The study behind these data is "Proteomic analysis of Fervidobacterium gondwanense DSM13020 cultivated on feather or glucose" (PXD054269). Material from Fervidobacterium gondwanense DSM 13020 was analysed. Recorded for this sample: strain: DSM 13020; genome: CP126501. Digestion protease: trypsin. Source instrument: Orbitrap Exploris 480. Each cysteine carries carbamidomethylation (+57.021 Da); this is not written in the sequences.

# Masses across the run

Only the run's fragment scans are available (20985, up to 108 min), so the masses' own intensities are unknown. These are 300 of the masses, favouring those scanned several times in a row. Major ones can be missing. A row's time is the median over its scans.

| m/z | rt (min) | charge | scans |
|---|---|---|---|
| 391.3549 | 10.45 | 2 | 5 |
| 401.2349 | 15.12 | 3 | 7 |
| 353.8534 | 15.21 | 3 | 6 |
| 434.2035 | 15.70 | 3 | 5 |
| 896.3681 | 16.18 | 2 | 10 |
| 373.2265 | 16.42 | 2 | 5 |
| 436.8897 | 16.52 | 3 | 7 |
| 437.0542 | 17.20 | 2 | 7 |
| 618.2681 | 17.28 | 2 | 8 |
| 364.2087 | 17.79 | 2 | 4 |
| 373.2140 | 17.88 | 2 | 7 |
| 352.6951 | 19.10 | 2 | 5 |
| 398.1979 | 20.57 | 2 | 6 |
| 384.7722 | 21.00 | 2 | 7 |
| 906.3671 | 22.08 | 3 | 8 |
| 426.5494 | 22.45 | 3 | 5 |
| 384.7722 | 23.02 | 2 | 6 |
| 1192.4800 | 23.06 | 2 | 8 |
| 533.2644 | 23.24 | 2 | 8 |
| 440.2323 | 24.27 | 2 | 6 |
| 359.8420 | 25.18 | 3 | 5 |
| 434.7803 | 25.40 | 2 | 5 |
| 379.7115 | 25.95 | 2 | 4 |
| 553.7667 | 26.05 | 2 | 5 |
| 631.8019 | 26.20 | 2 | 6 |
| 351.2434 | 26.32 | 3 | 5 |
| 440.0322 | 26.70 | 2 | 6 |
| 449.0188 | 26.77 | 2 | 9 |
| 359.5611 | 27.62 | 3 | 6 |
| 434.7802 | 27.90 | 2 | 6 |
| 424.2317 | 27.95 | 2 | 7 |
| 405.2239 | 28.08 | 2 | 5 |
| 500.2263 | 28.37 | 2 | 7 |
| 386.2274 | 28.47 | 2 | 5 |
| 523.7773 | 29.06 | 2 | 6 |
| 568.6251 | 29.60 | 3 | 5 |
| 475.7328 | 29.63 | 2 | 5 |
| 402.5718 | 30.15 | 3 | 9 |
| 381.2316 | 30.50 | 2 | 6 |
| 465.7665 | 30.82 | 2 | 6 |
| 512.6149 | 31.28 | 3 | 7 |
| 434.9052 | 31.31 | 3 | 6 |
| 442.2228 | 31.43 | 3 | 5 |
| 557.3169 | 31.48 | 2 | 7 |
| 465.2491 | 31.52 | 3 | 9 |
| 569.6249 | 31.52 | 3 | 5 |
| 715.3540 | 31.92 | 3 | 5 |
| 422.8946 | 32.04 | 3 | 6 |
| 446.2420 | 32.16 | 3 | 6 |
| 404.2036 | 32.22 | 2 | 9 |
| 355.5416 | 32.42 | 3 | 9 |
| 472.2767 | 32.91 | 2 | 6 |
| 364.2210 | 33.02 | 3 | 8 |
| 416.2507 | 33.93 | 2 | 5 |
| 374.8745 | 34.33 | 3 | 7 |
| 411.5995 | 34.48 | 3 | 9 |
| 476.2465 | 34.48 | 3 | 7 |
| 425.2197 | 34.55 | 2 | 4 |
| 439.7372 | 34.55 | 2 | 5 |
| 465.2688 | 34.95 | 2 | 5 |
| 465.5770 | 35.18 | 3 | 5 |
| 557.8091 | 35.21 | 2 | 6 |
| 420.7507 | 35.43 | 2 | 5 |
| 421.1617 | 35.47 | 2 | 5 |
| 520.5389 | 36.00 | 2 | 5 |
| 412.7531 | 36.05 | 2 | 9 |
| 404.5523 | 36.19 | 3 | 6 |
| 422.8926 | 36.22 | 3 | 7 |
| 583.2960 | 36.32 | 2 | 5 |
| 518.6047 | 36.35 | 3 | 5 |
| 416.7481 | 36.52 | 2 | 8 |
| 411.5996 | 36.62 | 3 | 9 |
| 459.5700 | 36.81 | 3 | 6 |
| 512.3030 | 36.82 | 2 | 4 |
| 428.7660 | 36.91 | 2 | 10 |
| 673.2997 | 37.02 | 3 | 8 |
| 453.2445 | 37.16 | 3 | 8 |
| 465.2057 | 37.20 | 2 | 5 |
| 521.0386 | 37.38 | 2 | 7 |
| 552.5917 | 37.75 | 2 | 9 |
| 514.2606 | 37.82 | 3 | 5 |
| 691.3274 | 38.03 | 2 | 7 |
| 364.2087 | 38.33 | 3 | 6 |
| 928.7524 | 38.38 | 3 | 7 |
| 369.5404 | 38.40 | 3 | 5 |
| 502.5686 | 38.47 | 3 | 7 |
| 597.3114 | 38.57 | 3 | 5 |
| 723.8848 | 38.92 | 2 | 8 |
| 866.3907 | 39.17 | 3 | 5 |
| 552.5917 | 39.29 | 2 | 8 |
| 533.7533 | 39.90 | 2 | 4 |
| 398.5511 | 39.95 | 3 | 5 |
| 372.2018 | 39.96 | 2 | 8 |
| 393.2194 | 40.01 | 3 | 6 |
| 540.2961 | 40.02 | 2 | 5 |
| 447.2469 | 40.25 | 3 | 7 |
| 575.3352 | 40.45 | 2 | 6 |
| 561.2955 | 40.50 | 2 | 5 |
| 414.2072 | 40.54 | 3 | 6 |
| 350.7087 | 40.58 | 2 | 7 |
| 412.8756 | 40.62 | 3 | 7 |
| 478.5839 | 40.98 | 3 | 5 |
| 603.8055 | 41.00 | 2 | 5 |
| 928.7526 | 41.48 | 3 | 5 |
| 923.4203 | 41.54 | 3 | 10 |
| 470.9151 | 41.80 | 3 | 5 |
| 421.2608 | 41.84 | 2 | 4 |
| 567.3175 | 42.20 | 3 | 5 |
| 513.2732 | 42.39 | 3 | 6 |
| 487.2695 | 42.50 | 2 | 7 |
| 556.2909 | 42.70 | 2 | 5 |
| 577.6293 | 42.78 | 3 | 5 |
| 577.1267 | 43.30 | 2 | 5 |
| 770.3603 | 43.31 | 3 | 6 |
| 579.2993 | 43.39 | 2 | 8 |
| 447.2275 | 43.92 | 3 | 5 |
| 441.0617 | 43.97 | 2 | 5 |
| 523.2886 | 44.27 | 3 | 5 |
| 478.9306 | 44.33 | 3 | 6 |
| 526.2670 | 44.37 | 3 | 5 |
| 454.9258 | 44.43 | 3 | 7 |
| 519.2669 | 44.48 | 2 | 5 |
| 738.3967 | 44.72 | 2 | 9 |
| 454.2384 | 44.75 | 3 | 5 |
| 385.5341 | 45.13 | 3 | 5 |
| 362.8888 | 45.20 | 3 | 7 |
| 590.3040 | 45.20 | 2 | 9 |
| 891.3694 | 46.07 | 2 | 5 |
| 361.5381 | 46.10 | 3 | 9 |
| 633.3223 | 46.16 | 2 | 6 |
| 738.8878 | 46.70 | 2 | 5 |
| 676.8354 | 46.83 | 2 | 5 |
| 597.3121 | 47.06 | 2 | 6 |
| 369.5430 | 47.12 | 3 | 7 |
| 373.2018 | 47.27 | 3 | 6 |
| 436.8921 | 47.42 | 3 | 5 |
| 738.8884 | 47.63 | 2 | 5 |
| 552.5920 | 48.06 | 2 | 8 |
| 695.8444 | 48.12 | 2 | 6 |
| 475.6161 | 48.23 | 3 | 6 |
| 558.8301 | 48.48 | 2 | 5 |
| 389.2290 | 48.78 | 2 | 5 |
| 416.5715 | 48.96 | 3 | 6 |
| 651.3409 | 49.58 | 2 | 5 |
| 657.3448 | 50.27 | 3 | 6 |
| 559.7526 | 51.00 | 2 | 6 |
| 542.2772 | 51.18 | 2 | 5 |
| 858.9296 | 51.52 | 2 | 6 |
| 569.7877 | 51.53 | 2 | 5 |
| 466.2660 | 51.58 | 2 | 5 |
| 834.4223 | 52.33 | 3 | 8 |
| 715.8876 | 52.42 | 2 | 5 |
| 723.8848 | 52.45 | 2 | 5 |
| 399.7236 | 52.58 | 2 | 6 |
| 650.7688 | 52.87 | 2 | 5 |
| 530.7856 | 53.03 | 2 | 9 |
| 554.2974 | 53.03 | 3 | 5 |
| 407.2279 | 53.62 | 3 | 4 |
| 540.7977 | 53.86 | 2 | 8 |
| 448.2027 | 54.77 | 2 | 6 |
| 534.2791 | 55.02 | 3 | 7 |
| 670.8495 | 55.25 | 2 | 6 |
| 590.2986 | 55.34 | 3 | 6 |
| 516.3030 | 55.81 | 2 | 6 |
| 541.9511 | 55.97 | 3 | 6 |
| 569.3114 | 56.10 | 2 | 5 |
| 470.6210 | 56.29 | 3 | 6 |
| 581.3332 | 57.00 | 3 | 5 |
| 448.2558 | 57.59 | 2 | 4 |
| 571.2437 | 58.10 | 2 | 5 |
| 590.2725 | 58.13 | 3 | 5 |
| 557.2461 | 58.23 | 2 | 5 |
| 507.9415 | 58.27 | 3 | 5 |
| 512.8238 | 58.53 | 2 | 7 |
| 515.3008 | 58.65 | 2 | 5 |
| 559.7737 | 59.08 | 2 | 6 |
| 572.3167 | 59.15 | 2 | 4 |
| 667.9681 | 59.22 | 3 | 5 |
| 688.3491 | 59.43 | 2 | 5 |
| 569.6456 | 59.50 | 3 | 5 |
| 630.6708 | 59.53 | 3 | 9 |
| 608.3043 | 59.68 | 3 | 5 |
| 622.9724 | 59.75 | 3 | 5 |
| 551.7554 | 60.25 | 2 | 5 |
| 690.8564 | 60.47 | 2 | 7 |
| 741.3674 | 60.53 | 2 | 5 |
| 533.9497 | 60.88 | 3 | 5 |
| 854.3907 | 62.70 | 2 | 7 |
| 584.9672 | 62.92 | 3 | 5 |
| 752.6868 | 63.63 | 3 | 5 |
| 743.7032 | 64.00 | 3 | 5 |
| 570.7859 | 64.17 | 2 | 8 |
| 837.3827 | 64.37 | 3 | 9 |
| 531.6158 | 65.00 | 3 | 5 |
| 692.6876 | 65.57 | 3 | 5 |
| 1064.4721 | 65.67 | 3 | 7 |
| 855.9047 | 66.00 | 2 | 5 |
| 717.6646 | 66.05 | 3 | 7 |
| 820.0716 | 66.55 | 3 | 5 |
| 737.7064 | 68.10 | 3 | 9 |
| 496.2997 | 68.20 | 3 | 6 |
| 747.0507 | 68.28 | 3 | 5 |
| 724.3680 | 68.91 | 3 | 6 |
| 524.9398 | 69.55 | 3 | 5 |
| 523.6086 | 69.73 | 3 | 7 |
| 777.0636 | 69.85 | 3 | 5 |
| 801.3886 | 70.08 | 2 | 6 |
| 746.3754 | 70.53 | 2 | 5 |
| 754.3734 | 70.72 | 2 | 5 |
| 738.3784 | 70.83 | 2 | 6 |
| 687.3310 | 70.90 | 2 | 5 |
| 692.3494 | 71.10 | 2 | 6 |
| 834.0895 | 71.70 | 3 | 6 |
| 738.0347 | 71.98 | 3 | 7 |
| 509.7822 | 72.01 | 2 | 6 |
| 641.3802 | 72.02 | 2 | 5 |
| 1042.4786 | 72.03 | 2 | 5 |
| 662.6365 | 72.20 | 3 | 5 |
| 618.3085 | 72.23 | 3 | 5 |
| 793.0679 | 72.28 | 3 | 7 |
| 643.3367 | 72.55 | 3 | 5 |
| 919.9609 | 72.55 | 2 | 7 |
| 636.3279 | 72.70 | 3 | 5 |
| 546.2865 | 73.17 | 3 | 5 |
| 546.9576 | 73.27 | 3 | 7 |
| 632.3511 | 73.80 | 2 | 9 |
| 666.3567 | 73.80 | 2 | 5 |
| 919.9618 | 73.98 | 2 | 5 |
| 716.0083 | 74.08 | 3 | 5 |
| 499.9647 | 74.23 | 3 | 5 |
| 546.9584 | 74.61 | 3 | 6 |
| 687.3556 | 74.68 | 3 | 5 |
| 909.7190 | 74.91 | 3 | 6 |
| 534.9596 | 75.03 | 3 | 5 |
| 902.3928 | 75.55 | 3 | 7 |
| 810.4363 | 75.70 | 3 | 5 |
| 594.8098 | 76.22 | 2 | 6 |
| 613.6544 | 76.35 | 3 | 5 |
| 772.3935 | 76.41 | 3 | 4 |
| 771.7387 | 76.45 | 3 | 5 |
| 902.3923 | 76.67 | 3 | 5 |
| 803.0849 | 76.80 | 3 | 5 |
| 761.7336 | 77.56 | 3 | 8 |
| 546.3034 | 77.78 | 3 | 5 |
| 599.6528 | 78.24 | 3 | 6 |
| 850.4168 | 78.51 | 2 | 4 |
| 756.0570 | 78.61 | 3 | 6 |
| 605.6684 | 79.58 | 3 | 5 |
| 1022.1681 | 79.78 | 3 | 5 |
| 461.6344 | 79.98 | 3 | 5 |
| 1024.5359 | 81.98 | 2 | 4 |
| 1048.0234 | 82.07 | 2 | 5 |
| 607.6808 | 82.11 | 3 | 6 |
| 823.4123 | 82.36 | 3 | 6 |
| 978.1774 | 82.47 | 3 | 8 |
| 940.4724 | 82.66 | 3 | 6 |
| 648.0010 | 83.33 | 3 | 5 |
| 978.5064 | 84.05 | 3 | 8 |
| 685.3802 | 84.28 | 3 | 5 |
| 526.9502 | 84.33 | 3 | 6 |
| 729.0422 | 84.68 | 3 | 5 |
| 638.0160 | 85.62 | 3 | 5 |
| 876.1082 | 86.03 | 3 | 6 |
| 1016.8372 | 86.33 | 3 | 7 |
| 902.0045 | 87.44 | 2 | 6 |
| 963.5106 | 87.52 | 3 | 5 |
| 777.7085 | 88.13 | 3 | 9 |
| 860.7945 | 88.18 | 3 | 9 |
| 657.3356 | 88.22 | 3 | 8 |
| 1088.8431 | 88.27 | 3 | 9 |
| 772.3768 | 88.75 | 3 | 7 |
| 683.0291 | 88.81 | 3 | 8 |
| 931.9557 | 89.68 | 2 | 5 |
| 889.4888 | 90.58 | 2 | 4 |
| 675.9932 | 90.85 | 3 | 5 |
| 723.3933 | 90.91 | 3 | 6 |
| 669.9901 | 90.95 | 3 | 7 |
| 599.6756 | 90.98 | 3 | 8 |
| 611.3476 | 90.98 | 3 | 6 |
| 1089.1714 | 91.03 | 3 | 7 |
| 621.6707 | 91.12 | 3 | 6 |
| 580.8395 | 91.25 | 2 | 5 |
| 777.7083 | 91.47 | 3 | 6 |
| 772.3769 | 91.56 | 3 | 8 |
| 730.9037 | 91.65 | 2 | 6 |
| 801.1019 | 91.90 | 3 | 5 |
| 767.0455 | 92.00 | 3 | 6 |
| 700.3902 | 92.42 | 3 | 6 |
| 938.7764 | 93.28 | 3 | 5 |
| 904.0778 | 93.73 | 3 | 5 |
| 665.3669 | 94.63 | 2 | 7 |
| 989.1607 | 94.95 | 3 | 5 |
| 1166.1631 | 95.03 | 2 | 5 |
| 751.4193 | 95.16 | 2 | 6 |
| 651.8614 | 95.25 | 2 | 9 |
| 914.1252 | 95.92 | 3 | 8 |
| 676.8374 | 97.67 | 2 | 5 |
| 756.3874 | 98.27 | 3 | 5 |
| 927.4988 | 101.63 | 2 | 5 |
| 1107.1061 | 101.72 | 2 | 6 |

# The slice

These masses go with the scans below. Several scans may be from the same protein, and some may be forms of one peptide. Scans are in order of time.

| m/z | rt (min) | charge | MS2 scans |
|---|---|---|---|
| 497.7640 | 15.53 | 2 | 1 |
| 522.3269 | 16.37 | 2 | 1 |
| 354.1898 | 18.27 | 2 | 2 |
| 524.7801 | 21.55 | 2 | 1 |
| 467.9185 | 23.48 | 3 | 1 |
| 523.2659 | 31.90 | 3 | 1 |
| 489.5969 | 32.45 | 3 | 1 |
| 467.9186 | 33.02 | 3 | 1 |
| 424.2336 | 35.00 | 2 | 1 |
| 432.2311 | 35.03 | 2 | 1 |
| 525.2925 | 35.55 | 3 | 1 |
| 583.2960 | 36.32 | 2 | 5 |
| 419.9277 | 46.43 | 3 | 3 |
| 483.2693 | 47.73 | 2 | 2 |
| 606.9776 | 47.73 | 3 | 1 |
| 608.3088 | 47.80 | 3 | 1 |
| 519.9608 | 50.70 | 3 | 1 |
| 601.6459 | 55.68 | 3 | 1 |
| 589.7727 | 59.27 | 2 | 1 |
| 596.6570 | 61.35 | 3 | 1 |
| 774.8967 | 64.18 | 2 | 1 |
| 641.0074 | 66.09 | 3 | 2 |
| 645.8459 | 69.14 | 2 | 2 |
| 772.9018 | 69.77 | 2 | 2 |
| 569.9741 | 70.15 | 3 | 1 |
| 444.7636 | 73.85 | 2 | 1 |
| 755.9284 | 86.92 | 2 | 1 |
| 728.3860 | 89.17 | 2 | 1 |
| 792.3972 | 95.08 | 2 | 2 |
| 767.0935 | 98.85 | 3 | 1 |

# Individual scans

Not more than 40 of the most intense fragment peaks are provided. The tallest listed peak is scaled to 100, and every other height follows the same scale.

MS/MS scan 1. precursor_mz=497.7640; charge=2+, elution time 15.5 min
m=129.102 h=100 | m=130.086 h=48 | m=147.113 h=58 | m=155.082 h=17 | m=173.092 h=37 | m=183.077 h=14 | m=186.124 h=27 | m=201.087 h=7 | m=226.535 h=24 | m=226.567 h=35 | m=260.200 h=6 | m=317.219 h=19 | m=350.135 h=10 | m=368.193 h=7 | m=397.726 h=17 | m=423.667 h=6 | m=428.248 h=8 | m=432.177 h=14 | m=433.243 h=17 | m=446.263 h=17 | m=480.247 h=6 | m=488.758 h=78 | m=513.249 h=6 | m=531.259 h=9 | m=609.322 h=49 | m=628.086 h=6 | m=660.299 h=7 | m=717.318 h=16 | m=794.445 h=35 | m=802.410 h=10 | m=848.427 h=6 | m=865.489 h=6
Plausible peptides: {"EAGKYEGLK": "secure, 99%"}
Source protein: Isoleucine--tRNA ligase (ileS, A0A1M7TER0)
Fragment annotation:
147.11: y1
260.20: y2
317.22: y3
446.26: y4
609.32: y5
794.45: y7
397.73: y7^2
865.49: y8
433.24: y8^2
201.09: b2
848.43: b8
129.10: y1-18
130.09: y1-17
428.25: y4-18
183.08: b2-18
368.19: b4-18
531.26: b5-18
660.30: b6-18
717.32: b7-18
173.09: a2
488.76: precursor-18^2
186.12: internal-GK
350.14: internal-YEG

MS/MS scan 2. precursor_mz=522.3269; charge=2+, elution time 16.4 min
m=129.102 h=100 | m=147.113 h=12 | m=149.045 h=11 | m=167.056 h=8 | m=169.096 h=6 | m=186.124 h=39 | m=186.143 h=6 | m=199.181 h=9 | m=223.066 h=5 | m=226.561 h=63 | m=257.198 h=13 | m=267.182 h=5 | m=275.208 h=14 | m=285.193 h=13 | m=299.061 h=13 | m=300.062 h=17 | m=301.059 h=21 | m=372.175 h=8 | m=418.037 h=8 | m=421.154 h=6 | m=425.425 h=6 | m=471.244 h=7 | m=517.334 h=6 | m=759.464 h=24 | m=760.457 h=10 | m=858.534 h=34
Plausible peptides: {"GKVLEEIKK": "secure, 99%"}
Source protein: Isoleucine--tRNA ligase (ileS, A0A1M7TER0)
Fragment annotation:
147.11: y1
275.21: y2
517.33: y4
759.46: y6
858.53: y7
186.12: b2
285.19: b3
129.10: y1-18
169.10: b2-17
267.18: b3-18
257.20: a3
372.18: internal-LEE
471.24: internal-VLEE

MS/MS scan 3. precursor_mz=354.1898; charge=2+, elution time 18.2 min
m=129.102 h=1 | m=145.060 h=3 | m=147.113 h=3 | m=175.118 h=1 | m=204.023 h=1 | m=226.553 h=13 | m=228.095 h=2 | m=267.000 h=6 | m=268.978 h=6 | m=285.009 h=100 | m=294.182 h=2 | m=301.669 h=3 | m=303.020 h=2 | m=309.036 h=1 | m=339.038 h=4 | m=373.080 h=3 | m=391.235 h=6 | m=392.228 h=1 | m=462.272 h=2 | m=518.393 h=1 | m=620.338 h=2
Plausible peptides: {"SGTAPFK": "probable, 90%"}
Source protein: Isoleucine--tRNA ligase (ileS, A0A1M7TER0)
Fragment annotation:
147.11: y1
294.18: y2
391.24: y3
462.27: y4
620.34: y6
145.06: b2
129.10: y1-18
301.67: y6-18^2
228.10: b3-18

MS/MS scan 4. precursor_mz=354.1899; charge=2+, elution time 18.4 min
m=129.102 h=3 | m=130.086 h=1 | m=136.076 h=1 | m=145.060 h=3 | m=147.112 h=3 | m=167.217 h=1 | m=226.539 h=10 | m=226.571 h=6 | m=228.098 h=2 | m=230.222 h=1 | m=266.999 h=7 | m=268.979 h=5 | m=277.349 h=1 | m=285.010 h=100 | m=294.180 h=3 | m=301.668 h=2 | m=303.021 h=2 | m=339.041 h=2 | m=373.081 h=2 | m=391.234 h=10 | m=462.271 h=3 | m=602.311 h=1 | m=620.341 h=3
Same precursor as scan 3 and at about the same time. Shared peaks include that scan's b2, y1, y2, y3, y4 and y6.
Plausible peptides: {"SGTAPFK": "secure, 99%"}
Source protein: Isoleucine--tRNA ligase (ileS, A0A1M7TER0)
Fragment annotation:
147.11: y1
294.18: y2
391.23: y3
462.27: y4
620.34: y6
145.06: b2
129.10: y1-18
130.09: y1-17
301.67: y6-18^2
228.10: b3-18

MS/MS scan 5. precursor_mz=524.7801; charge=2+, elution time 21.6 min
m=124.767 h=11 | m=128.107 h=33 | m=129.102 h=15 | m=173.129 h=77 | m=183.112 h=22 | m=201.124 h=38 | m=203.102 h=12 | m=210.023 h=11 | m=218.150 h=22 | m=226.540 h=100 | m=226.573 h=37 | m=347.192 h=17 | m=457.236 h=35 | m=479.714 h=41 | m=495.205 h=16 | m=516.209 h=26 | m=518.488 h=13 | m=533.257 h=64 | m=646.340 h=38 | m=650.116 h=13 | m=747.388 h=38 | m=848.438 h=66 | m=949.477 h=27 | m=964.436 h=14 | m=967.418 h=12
Plausible peptides: {"VTTTLGEEAK": "secure, 99%"}
Source protein: Isoleucine--tRNA ligase (ileS, A0A1M7TER0)
Fragment annotation:
218.15: y2
347.19: y3
533.26: y5
646.34: y6
747.39: y7
848.44: y8
949.48: y9
201.12: b2
129.10: y1-18
183.11: b2-18
173.13: a2
203.10: internal-TT

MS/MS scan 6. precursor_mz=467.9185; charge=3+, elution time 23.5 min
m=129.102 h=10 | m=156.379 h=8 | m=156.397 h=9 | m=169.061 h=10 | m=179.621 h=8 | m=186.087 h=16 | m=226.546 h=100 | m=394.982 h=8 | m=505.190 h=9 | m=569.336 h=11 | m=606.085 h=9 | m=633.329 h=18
Plausible peptides: {"ANLVNKEPEM(+15.99)LK": "uncertain, 60%", "something unlisted": "uncertain, 40%"}
Source protein: Isoleucine--tRNA ligase (ileS, A0A1M7TER0), if the peptide is right
Fragment annotation:
633.33: y5
186.09: b2
129.10: y1-18
169.06: b2-17

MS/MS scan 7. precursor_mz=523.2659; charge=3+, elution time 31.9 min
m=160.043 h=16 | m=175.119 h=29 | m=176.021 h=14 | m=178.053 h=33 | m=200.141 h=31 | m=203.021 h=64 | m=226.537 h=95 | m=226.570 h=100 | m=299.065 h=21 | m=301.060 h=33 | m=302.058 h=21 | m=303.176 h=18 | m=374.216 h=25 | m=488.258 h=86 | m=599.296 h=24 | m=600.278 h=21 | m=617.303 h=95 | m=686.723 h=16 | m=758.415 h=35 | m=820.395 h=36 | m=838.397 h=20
Plausible peptides: {"NLIHASDSLENAQR": "probable, 90%"}
Source protein: Nucleoside diphosphate kinase (ndk, A0A1M7SJ53)
Fragment annotation:
175.12: y1
303.18: y2
374.22: y3
488.26: y4
617.30: y5
838.40: b8
599.30: y5-18
600.28: y5-17
820.40: b8-18
200.14: a2

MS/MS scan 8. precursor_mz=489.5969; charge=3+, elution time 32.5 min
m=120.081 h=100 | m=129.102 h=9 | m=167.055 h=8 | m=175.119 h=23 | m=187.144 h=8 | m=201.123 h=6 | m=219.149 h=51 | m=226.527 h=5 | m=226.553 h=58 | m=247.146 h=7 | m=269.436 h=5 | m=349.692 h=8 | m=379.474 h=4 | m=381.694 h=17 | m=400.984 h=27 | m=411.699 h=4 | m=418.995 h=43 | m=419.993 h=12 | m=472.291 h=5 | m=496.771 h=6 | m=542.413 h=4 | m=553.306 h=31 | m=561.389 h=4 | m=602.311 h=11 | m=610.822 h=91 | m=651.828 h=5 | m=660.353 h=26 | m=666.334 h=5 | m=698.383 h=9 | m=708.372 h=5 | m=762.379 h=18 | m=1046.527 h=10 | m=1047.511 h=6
Plausible peptides: {"FVDIQREEFKR": "secure, 99%"}
Source protein: Isoleucine--tRNA ligase (ileS, A0A1M7TER0)
Fragment annotation:
175.12: y1
708.37: y5
496.77: y7^2
553.31: y8^2
610.82: y9^2
660.35: y10^2
247.15: b2
602.31: y9-17^2
219.15: a2
120.08: imm F

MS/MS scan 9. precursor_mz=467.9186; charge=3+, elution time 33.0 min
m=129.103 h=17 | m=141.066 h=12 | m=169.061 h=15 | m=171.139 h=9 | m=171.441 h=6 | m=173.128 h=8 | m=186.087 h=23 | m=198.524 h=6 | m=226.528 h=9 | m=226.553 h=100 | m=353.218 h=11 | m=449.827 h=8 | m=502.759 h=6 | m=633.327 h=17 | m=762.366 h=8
Plausible peptides: {"ANLVNKEPEM(+15.99)LK": "probable, 90%"}
Source protein: Isoleucine--tRNA ligase (ileS, A0A1M7TER0)
Fragment annotation:
633.33: y5
762.37: y6
502.76: y8^2
186.09: b2
129.10: y1-18
169.06: b2-17

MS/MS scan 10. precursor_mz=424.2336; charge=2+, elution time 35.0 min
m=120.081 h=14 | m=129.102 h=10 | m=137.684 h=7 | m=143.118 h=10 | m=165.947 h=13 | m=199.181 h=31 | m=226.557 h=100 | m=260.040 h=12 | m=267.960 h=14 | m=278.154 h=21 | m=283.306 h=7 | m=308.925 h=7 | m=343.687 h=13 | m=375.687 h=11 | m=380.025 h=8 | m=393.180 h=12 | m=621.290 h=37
Plausible peptides: {"IIVEDMK": "probable, 95%"}
Source protein: Isoleucine--tRNA ligase (ileS, A0A1M7TER0)
Fragment annotation:
278.15: y2
393.18: y3
621.29: y5
129.10: y1-18
199.18: a2

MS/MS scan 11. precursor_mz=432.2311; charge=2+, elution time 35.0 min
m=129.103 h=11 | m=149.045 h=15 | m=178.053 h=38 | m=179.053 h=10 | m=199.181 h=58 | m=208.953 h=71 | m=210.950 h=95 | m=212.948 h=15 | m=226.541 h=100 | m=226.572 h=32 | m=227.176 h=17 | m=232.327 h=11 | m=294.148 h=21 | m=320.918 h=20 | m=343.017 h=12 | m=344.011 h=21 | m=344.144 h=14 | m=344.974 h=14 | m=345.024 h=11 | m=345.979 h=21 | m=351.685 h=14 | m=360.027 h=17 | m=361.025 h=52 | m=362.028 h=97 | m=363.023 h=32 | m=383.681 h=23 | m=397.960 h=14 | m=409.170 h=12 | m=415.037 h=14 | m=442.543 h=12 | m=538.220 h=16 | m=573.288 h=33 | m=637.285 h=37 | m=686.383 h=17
Against scan 10, this peptide measures about 16.00 Da heavier. Moved by the same mass: scan 10's y2 to 294.15, y3 to 409.17, y5 to 637.29.
Plausible peptides: {"IIVEDM(+15.99)K": "secure, 99%"}
Source protein: Isoleucine--tRNA ligase (ileS, A0A1M7TER0)
Fragment annotation:
294.15: y2
409.17: y3
538.22: y4
637.29: y5
227.18: b2
129.10: y1-18
573.29: y5-64
199.18: a2

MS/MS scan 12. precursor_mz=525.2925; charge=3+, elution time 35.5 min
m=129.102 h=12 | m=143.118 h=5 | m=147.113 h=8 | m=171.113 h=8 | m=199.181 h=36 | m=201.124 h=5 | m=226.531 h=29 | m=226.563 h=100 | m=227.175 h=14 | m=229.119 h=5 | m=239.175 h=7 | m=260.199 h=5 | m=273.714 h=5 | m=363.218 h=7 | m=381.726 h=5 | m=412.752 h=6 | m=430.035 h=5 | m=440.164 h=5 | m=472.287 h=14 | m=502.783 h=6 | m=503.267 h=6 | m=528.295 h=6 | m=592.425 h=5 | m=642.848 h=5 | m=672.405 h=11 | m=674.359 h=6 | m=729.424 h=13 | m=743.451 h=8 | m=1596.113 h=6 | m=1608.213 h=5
Plausible peptides: {"IIVEDM(+15.99)KANGNLIK": "probable, 90%"}
Source protein: Isoleucine--tRNA ligase (ileS, A0A1M7TER0)
Fragment annotation:
147.11: y1
260.20: y2
729.42: y7
502.78: y9^2
674.36: y12^2
227.18: b2
129.10: y1-18
199.18: a2

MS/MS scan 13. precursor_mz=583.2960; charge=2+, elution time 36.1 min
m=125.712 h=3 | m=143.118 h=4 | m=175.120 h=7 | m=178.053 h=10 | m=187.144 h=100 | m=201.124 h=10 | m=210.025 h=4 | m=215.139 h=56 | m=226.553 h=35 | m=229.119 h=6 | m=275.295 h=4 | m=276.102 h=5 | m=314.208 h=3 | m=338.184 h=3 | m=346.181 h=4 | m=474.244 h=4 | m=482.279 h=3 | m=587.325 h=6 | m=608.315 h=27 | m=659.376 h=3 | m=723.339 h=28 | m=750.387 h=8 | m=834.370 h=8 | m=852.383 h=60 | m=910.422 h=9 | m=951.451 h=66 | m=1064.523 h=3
Plausible peptides: {"TLVEDGNVYR": "secure, 99%"}
Source protein: Isoleucine--tRNA ligase (ileS, A0A1M7TER0)
Fragment annotation:
175.12: y1
338.18: y2
608.32: y5
723.34: y6
852.38: y7
951.45: y8
1064.52: y9
215.14: b2
314.21: b3
834.37: y7-18
187.14: a2
201.12: internal-VE-28
229.12: internal-VE

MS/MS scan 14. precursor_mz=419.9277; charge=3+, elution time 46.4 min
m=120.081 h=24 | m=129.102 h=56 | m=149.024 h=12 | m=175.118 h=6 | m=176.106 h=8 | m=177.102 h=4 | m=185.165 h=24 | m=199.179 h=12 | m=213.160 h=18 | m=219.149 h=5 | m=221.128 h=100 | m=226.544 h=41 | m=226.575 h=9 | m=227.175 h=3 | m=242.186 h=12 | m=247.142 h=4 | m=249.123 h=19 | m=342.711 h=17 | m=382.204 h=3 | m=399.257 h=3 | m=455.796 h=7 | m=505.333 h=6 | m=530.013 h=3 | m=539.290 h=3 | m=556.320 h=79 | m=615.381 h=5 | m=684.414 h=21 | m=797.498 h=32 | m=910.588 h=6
Plausible peptides: {"TFVILKPNAVR": "secure, 99%"}
Source protein: Nucleoside diphosphate kinase (ndk, A0A1M7SJ53)
Fragment annotation:
175.12: y1
556.32: y5
684.41: y6
342.71: y6^2
797.50: y7
399.26: y7^2
910.59: y8
455.80: y8^2
505.33: y9^2
249.12: b2
539.29: y5-17
221.13: a2
185.17: internal-VI-28
199.18: internal-IL-28
213.16: internal-VI
219.15: internal-FV-28
227.18: internal-IL
242.19: internal-LK
247.14: internal-FV
120.08: imm F

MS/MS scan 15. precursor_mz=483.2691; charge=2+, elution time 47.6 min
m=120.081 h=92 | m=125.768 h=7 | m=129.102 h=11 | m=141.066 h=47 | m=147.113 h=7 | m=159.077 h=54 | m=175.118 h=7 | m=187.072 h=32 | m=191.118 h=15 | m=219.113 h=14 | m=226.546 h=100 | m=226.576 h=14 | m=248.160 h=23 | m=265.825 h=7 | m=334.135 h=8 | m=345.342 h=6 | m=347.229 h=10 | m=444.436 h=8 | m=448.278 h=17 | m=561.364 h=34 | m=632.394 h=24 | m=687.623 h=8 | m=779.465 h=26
Plausible peptides: {"GEFALTVTK": "secure, 99%"}
Source protein: Nucleoside diphosphate kinase (ndk, A0A1M7SJ53)
Fragment annotation:
147.11: y1
248.16: y2
347.23: y3
448.28: y4
561.36: y5
632.39: y6
779.47: y7
187.07: b2
334.14: b3
129.10: y1-18
159.08: a2
191.12: internal-FA-28
219.11: internal-FA
120.08: imm F

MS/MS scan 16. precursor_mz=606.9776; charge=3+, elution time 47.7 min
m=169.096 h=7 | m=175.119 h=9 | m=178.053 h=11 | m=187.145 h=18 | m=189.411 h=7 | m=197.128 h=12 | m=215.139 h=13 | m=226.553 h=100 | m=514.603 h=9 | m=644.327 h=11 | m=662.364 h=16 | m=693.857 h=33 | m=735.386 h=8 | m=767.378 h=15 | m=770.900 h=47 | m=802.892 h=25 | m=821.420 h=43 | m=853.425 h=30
Plausible peptides: {"ITAM(+15.99)VQERPDWTISR": "secure, 99%"}
Source protein: Isoleucine--tRNA ligase (ileS, A0A1M7TER0)
Fragment annotation:
175.12: y1
662.36: y5
644.33: y10^2
693.86: y11^2
767.38: y12^2
802.89: y13^2
853.43: y14^2
215.14: b2
770.90: y13-64^2
821.42: y14-64^2
197.13: b2-18
187.15: a2

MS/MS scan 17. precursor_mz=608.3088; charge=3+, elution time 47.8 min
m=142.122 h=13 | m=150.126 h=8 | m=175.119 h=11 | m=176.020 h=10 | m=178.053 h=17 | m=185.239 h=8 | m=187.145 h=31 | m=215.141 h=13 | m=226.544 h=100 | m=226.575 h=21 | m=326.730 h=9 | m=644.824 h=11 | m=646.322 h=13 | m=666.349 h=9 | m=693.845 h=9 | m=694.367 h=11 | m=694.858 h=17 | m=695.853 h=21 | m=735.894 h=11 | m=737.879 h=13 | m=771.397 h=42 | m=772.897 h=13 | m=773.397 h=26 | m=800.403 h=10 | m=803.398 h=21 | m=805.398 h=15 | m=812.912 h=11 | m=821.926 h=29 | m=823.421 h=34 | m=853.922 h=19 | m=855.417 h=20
Plausible peptides: {"ITAM(+15.99)VQERPDW(+3.99)TISR": "outside chance, 35%", "something unlisted": "favoured, 65%"}
Source protein: Isoleucine--tRNA ligase (ileS, A0A1M7TER0), if the peptide is right
Fragment annotation:
175.12: y1
666.35: y5
646.32: y10^2
695.85: y11^2
855.42: y14^2
215.14: b2
823.42: y14-64^2
187.15: a2

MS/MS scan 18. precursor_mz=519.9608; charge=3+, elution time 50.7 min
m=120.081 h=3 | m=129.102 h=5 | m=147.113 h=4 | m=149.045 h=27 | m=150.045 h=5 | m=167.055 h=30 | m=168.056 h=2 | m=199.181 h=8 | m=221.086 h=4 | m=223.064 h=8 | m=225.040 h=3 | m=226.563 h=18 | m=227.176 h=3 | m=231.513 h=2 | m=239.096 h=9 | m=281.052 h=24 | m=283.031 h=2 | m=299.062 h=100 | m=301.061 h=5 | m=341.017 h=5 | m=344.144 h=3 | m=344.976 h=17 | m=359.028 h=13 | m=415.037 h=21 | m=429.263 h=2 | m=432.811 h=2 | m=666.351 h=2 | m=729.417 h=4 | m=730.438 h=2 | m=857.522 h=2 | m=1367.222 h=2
Against scan 12, this peptide measures about 16.00 Da lighter. Recurring here: scan 12's b2, y1 and y7. Moved by the same mass, divided by the ion's charge: scan 12's y12^2 to 666.35.
Plausible peptides: {"IIVEDMKANGNLIK": "probable, 90%"}
Source protein: Isoleucine--tRNA ligase (ileS, A0A1M7TER0)
Fragment annotation:
147.11: y1
729.42: y7
857.52: y8
429.26: y8^2
666.35: y12^2
227.18: b2
129.10: y1-18
199.18: a2

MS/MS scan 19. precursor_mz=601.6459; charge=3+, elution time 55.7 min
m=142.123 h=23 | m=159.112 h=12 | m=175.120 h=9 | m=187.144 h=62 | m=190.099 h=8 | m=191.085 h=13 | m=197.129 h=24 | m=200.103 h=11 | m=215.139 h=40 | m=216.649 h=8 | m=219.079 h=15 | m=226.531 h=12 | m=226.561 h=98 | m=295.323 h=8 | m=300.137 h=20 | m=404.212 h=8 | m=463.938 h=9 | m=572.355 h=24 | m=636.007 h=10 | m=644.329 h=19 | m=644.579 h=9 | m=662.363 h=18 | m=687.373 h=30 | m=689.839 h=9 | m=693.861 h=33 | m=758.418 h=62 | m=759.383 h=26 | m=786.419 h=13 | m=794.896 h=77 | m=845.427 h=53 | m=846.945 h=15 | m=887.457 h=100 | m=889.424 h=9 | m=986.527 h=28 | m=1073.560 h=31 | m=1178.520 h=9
Compared with scan 16, this peptide measures about 16.00 Da lighter. Shared peaks include that scan's b2, y1, y5, y10^2 and y11^2. Moved by the same mass, divided by the ion's charge: scan 16's y12^2 to 759.38, y13^2 to 794.90, y14^2 to 845.43.
Plausible peptides: {"ITAMVQERPDWTISR": "secure, 99%"}
Source protein: Isoleucine--tRNA ligase (ileS, A0A1M7TER0)
Fragment annotation:
175.12: y1
662.36: y5
644.33: y10^2
693.86: y11^2
759.38: y12^2
794.90: y13^2
845.43: y14^2
215.14: b2
197.13: b2-18
187.14: a2

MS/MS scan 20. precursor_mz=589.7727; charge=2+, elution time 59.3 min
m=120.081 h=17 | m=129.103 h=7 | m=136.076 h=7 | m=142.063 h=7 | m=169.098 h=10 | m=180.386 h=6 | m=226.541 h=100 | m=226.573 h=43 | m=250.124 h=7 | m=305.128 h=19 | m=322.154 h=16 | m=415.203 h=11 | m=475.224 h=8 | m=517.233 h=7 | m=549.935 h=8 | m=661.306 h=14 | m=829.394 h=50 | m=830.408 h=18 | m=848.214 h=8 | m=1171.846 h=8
Plausible peptides: {"WYPAWGENR": "probable, 90%"}
Source protein: Isoleucine--tRNA ligase (ileS, A0A1M7TER0)
Fragment annotation:
475.22: y4
661.31: y5
829.39: y7
415.20: y7^2
322.15: a2
136.08: imm Y

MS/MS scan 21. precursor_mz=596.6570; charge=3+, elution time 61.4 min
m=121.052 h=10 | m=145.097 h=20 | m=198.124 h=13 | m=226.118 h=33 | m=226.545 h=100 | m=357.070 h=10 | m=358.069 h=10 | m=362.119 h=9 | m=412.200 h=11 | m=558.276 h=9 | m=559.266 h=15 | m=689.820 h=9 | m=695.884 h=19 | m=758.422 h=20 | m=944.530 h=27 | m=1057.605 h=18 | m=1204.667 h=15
Plausible peptides: {"ATPQWFISVNKNNLR": "probable, 90%"}
Source protein: Isoleucine--tRNA ligase (ileS, A0A1M7TER0)
Fragment annotation:
758.42: y6
944.53: y8
1057.61: y9
1204.67: y10
695.88: y11^2
145.10: a2
559.27: internal-PQWF

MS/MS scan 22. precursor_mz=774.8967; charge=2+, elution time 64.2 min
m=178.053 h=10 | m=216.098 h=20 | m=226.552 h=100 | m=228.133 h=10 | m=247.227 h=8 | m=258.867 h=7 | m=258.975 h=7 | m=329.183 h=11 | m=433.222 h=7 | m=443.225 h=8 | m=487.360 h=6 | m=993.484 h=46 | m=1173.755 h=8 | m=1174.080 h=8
Plausible peptides: {"NTLNLPQTNFQMK": "probable, 90%"}
Source protein: Isoleucine--tRNA ligase (ileS, A0A1M7TER0)
Fragment annotation:
993.48: y8
216.10: b2
329.18: b3
443.23: b4

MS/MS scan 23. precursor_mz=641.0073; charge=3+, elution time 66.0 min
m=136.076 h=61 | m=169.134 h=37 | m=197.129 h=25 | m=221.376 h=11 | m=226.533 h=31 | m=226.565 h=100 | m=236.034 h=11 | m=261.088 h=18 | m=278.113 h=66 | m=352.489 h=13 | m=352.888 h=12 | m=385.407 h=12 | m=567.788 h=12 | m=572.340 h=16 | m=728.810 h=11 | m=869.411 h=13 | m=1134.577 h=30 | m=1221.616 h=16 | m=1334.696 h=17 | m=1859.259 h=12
Plausible peptides: {"YNLPVLSPVDNEGKFTK": "probable, 90%"}
Source protein: Isoleucine--tRNA ligase (ileS, A0A1M7TER0)
Fragment annotation:
1134.58: y10
567.79: y10^2
1221.62: y11
1334.70: y12
278.11: b2
261.09: b2-17
169.13: internal-PV-28
197.13: internal-PV
136.08: imm Y

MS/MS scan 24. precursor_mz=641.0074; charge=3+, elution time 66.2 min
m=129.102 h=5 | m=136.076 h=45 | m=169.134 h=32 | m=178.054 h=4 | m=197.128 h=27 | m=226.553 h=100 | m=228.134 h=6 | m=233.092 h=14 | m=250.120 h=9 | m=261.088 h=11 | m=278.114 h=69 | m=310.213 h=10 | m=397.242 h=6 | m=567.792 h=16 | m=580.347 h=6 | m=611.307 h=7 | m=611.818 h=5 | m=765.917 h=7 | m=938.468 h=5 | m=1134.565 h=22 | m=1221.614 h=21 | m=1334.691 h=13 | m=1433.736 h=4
The same precursor as scan 23 and at about the same time. The peaks in common include that scan's b2, y10, y10^2, y11 and y12.
Plausible peptides: {"YNLPVLSPVDNEGKFTK": "secure, 99%"}
Source protein: Isoleucine--tRNA ligase (ileS, A0A1M7TER0)
Fragment annotation:
580.35: y5
938.47: y8
1134.57: y10
567.79: y10^2
1221.61: y11
611.31: y11^2
1334.69: y12
1433.74: y13
765.92: y14^2
278.11: b2
129.10: y1-18
261.09: b2-17
250.12: a2
169.13: internal-PV-28
197.13: internal-PV
228.13: internal-NL
310.21: internal-LPV
397.24: internal-PVLS
136.08: imm Y

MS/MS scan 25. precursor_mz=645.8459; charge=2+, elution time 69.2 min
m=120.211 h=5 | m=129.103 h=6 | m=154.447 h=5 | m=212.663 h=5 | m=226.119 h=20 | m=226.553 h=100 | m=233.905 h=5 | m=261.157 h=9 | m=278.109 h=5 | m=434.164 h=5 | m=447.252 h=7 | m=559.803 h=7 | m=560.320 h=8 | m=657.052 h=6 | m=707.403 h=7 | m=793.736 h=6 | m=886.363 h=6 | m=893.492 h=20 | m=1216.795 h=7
Against scan 21, the neutral mass is about 497.27 Da lighter. Shifted by that mass: scan 21's y6 to 261.16 (y2 here), y8 to 447.25 (y4 here), y10 to 707.40 (y6 here).
Plausible peptides: {"ATPQWFISVNK": "secure, 99%"}
Source protein: Isoleucine--tRNA ligase (ileS, A0A1M7TER0)
Fragment annotation:
261.16: y2
447.25: y4
707.40: y6
893.49: y7
559.80: y9^2
129.10: y1-18

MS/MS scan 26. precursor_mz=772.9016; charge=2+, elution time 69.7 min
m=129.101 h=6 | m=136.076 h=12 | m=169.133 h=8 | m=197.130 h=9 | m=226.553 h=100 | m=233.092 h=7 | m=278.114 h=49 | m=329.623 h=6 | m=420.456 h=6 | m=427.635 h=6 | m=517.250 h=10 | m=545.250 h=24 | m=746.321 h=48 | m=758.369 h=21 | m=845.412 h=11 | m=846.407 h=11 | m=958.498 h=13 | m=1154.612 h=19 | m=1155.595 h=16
Against scan 23, the neutral mass is about 376.21 Da lighter. Shared peaks include that scan's b2. Moved by the same mass: that scan's y10 to 758.37 (y7 here), y11 to 845.41 (y8 here), y12 to 958.50 (y9 here).
Plausible peptides: {"YNLPVLSPVDNEGK": "probable, 90%"}
Source protein: Isoleucine--tRNA ligase (ileS, A0A1M7TER0)
Fragment annotation:
758.37: y7
845.41: y8
958.50: y9
1154.61: y11
278.11: b2
129.10: y1-18
136.08: imm Y

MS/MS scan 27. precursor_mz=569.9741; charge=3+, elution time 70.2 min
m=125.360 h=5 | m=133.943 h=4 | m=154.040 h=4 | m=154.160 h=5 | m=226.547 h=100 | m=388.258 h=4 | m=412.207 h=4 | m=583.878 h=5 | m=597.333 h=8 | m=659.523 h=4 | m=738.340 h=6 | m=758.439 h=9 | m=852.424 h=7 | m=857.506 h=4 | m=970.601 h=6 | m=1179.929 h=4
Plausible peptides: {"VGEEHWIVAEGLLQK": "probable, 90%"}
Source protein: Isoleucine--tRNA ligase (ileS, A0A1M7TER0)
Fragment annotation:
388.26: y3
758.44: y7
857.51: y8
970.60: y9

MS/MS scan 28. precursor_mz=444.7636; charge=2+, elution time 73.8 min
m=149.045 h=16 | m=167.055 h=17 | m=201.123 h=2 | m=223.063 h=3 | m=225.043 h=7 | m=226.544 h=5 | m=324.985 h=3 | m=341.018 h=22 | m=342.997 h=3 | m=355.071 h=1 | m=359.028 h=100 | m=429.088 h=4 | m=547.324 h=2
Plausible peptides: {"DLLPVGFK": "uncertain, 60%", "something unlisted": "uncertain, 40%"}
Source protein: Isoleucine--tRNA ligase (ileS, A0A1M7TER0), if the peptide is right
Fragment annotation:
547.32: y5
201.12: a2

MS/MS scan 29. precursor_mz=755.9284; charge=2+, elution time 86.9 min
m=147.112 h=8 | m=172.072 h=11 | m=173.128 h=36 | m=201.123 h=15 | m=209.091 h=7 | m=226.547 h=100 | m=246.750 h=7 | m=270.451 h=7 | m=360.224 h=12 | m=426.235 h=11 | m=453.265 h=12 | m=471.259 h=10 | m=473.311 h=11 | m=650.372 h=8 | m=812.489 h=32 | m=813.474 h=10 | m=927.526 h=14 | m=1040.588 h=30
Plausible peptides: {"SLGNVIDPLEIVNK": "secure, 99%"}
Source protein: Isoleucine--tRNA ligase (ileS, A0A1M7TER0)
Fragment annotation:
147.11: y1
360.22: y3
473.31: y4
812.49: y7
927.53: y8
1040.59: y9
201.12: b2
471.26: b5
173.13: a2
172.07: internal-GN

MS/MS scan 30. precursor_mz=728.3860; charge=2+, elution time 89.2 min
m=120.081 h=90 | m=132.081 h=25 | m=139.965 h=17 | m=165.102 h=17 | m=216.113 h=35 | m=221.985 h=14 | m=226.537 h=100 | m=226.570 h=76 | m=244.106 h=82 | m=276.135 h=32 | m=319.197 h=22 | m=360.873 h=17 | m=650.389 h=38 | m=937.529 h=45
Plausible peptides: {"GWFQSSIFLATAK": "probable, 90%"}
Source protein: Isoleucine--tRNA ligase (ileS, A0A1M7TER0)
Fragment annotation:
319.20: y3
650.39: y6
937.53: y9
244.11: b2
216.11: a2
276.14: internal-FQ
120.08: imm F

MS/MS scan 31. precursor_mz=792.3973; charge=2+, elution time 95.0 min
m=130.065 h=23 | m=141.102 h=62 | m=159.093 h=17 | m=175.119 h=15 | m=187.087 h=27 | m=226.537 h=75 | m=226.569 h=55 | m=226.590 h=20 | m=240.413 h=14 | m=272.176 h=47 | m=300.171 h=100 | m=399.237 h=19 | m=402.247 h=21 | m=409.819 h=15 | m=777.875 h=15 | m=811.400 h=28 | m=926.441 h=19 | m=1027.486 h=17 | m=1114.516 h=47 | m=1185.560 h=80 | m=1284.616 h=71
Plausible peptides: {"LWVASTDFFDNIR": "secure, 99%"}
Source protein: Isoleucine--tRNA ligase (ileS, A0A1M7TER0)
Fragment annotation:
175.12: y1
402.25: y3
811.40: y6
926.44: y7
1027.49: y8
1114.52: y9
1185.56: y10
1284.62: y11
300.17: b2
399.24: b3
272.18: a2
159.09: imm W

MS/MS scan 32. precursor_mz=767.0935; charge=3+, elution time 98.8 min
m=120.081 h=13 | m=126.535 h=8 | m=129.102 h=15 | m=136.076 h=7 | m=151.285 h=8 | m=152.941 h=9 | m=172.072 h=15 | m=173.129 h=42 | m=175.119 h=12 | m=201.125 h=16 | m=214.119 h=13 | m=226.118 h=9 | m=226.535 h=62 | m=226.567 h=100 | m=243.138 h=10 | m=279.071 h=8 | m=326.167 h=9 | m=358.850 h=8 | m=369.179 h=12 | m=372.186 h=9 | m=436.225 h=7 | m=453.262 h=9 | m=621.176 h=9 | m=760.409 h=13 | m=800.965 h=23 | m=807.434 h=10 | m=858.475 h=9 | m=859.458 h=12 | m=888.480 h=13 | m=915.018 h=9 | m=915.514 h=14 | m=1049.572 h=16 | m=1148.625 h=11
Plausible peptides: {"SLGNVIDPLEIVNKYGADILR": "probable, 90%"}
Source protein: Isoleucine--tRNA ligase (ileS, A0A1M7TER0)
Fragment annotation:
175.12: y1
807.43: y7
1049.57: y9
1148.63: y10
800.97: y14^2
858.48: y15^2
915.02: y16^2
201.13: b2
372.19: b4
173.13: a2
136.08: imm Y
915.51: y16^2+i

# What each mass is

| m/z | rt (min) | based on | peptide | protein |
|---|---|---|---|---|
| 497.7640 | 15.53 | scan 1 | EAGKYEGLK | ileS |
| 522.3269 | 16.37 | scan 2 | GKVLEEIKK | ileS |
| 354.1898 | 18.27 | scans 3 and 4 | SGTAPFK | ileS |
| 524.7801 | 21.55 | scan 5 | VTTTLGEEAK | ileS |
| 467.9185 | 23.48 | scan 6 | ANLVNKEPEM(+15.99)LK (uncertain) | ileS, if the peptide is right |
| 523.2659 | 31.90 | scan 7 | NLIHASDSLENAQR | ndk |
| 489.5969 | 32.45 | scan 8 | FVDIQREEFKR | ileS |
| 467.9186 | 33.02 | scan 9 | ANLVNKEPEM(+15.99)LK | ileS |
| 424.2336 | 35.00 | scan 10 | IIVEDMK | ileS |
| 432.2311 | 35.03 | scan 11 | IIVEDM(+15.99)K | ileS |
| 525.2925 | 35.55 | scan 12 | IIVEDM(+15.99)KANGNLIK | ileS |
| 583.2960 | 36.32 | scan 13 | TLVEDGNVYR | ileS |
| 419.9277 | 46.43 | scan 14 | TFVILKPNAVR | ndk |
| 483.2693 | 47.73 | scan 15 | GEFALTVTK | ndk |
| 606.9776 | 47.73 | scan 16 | ITAM(+15.99)VQERPDWTISR | ileS |
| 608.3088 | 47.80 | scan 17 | ITAM(+15.99)VQERPDW(+3.99)TISR (only a guess) | ileS, if the peptide is right |
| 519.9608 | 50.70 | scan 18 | IIVEDMKANGNLIK | ileS |
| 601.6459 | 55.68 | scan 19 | ITAMVQERPDWTISR | ileS |
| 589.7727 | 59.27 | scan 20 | WYPAWGENR | ileS |
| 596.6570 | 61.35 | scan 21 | ATPQWFISVNKNNLR | ileS |
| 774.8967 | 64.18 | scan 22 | NTLNLPQTNFQMK | ileS |
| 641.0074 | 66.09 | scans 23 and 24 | YNLPVLSPVDNEGKFTK | ileS |
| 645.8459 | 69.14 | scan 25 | ATPQWFISVNK | ileS |
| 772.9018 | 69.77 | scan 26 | YNLPVLSPVDNEGK | ileS |
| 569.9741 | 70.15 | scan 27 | VGEEHWIVAEGLLQK | ileS |
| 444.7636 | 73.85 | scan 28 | DLLPVGFK (uncertain) | ileS, if the peptide is right |
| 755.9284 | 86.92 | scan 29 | SLGNVIDPLEIVNK | ileS |
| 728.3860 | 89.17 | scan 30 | GWFQSSIFLATAK | ileS |
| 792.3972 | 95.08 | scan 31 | LWVASTDFFDNIR | ileS |
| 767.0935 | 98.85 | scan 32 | SLGNVIDPLEIVNKYGADILR | ileS |

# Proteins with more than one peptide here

- Scans 1, 2, 3, 4, 5, 8, 9, 10, 11, 12, 13, 16, 18, 19, 20, 21, 22, 23, 24, 25, 26, 27, 29, 30, 31 and 32: 21 peptides of Isoleucine--tRNA ligase (ileS, A0A1M7TER0). These scans cover residues 5-29, 105-114, 132-142, 170-179, 252-266, 334-359, 366-379, 401-424, 427-450, 556-575 and 594-627 of its 912 residues. Scans 6, 17 and 28 may belong here too.
- Scans 7, 14 and 15: 3 peptides of Nucleoside diphosphate kinase (ndk, A0A1M7SJ53). These scans cover residues 4-14 and 103-125 of its 147 residues.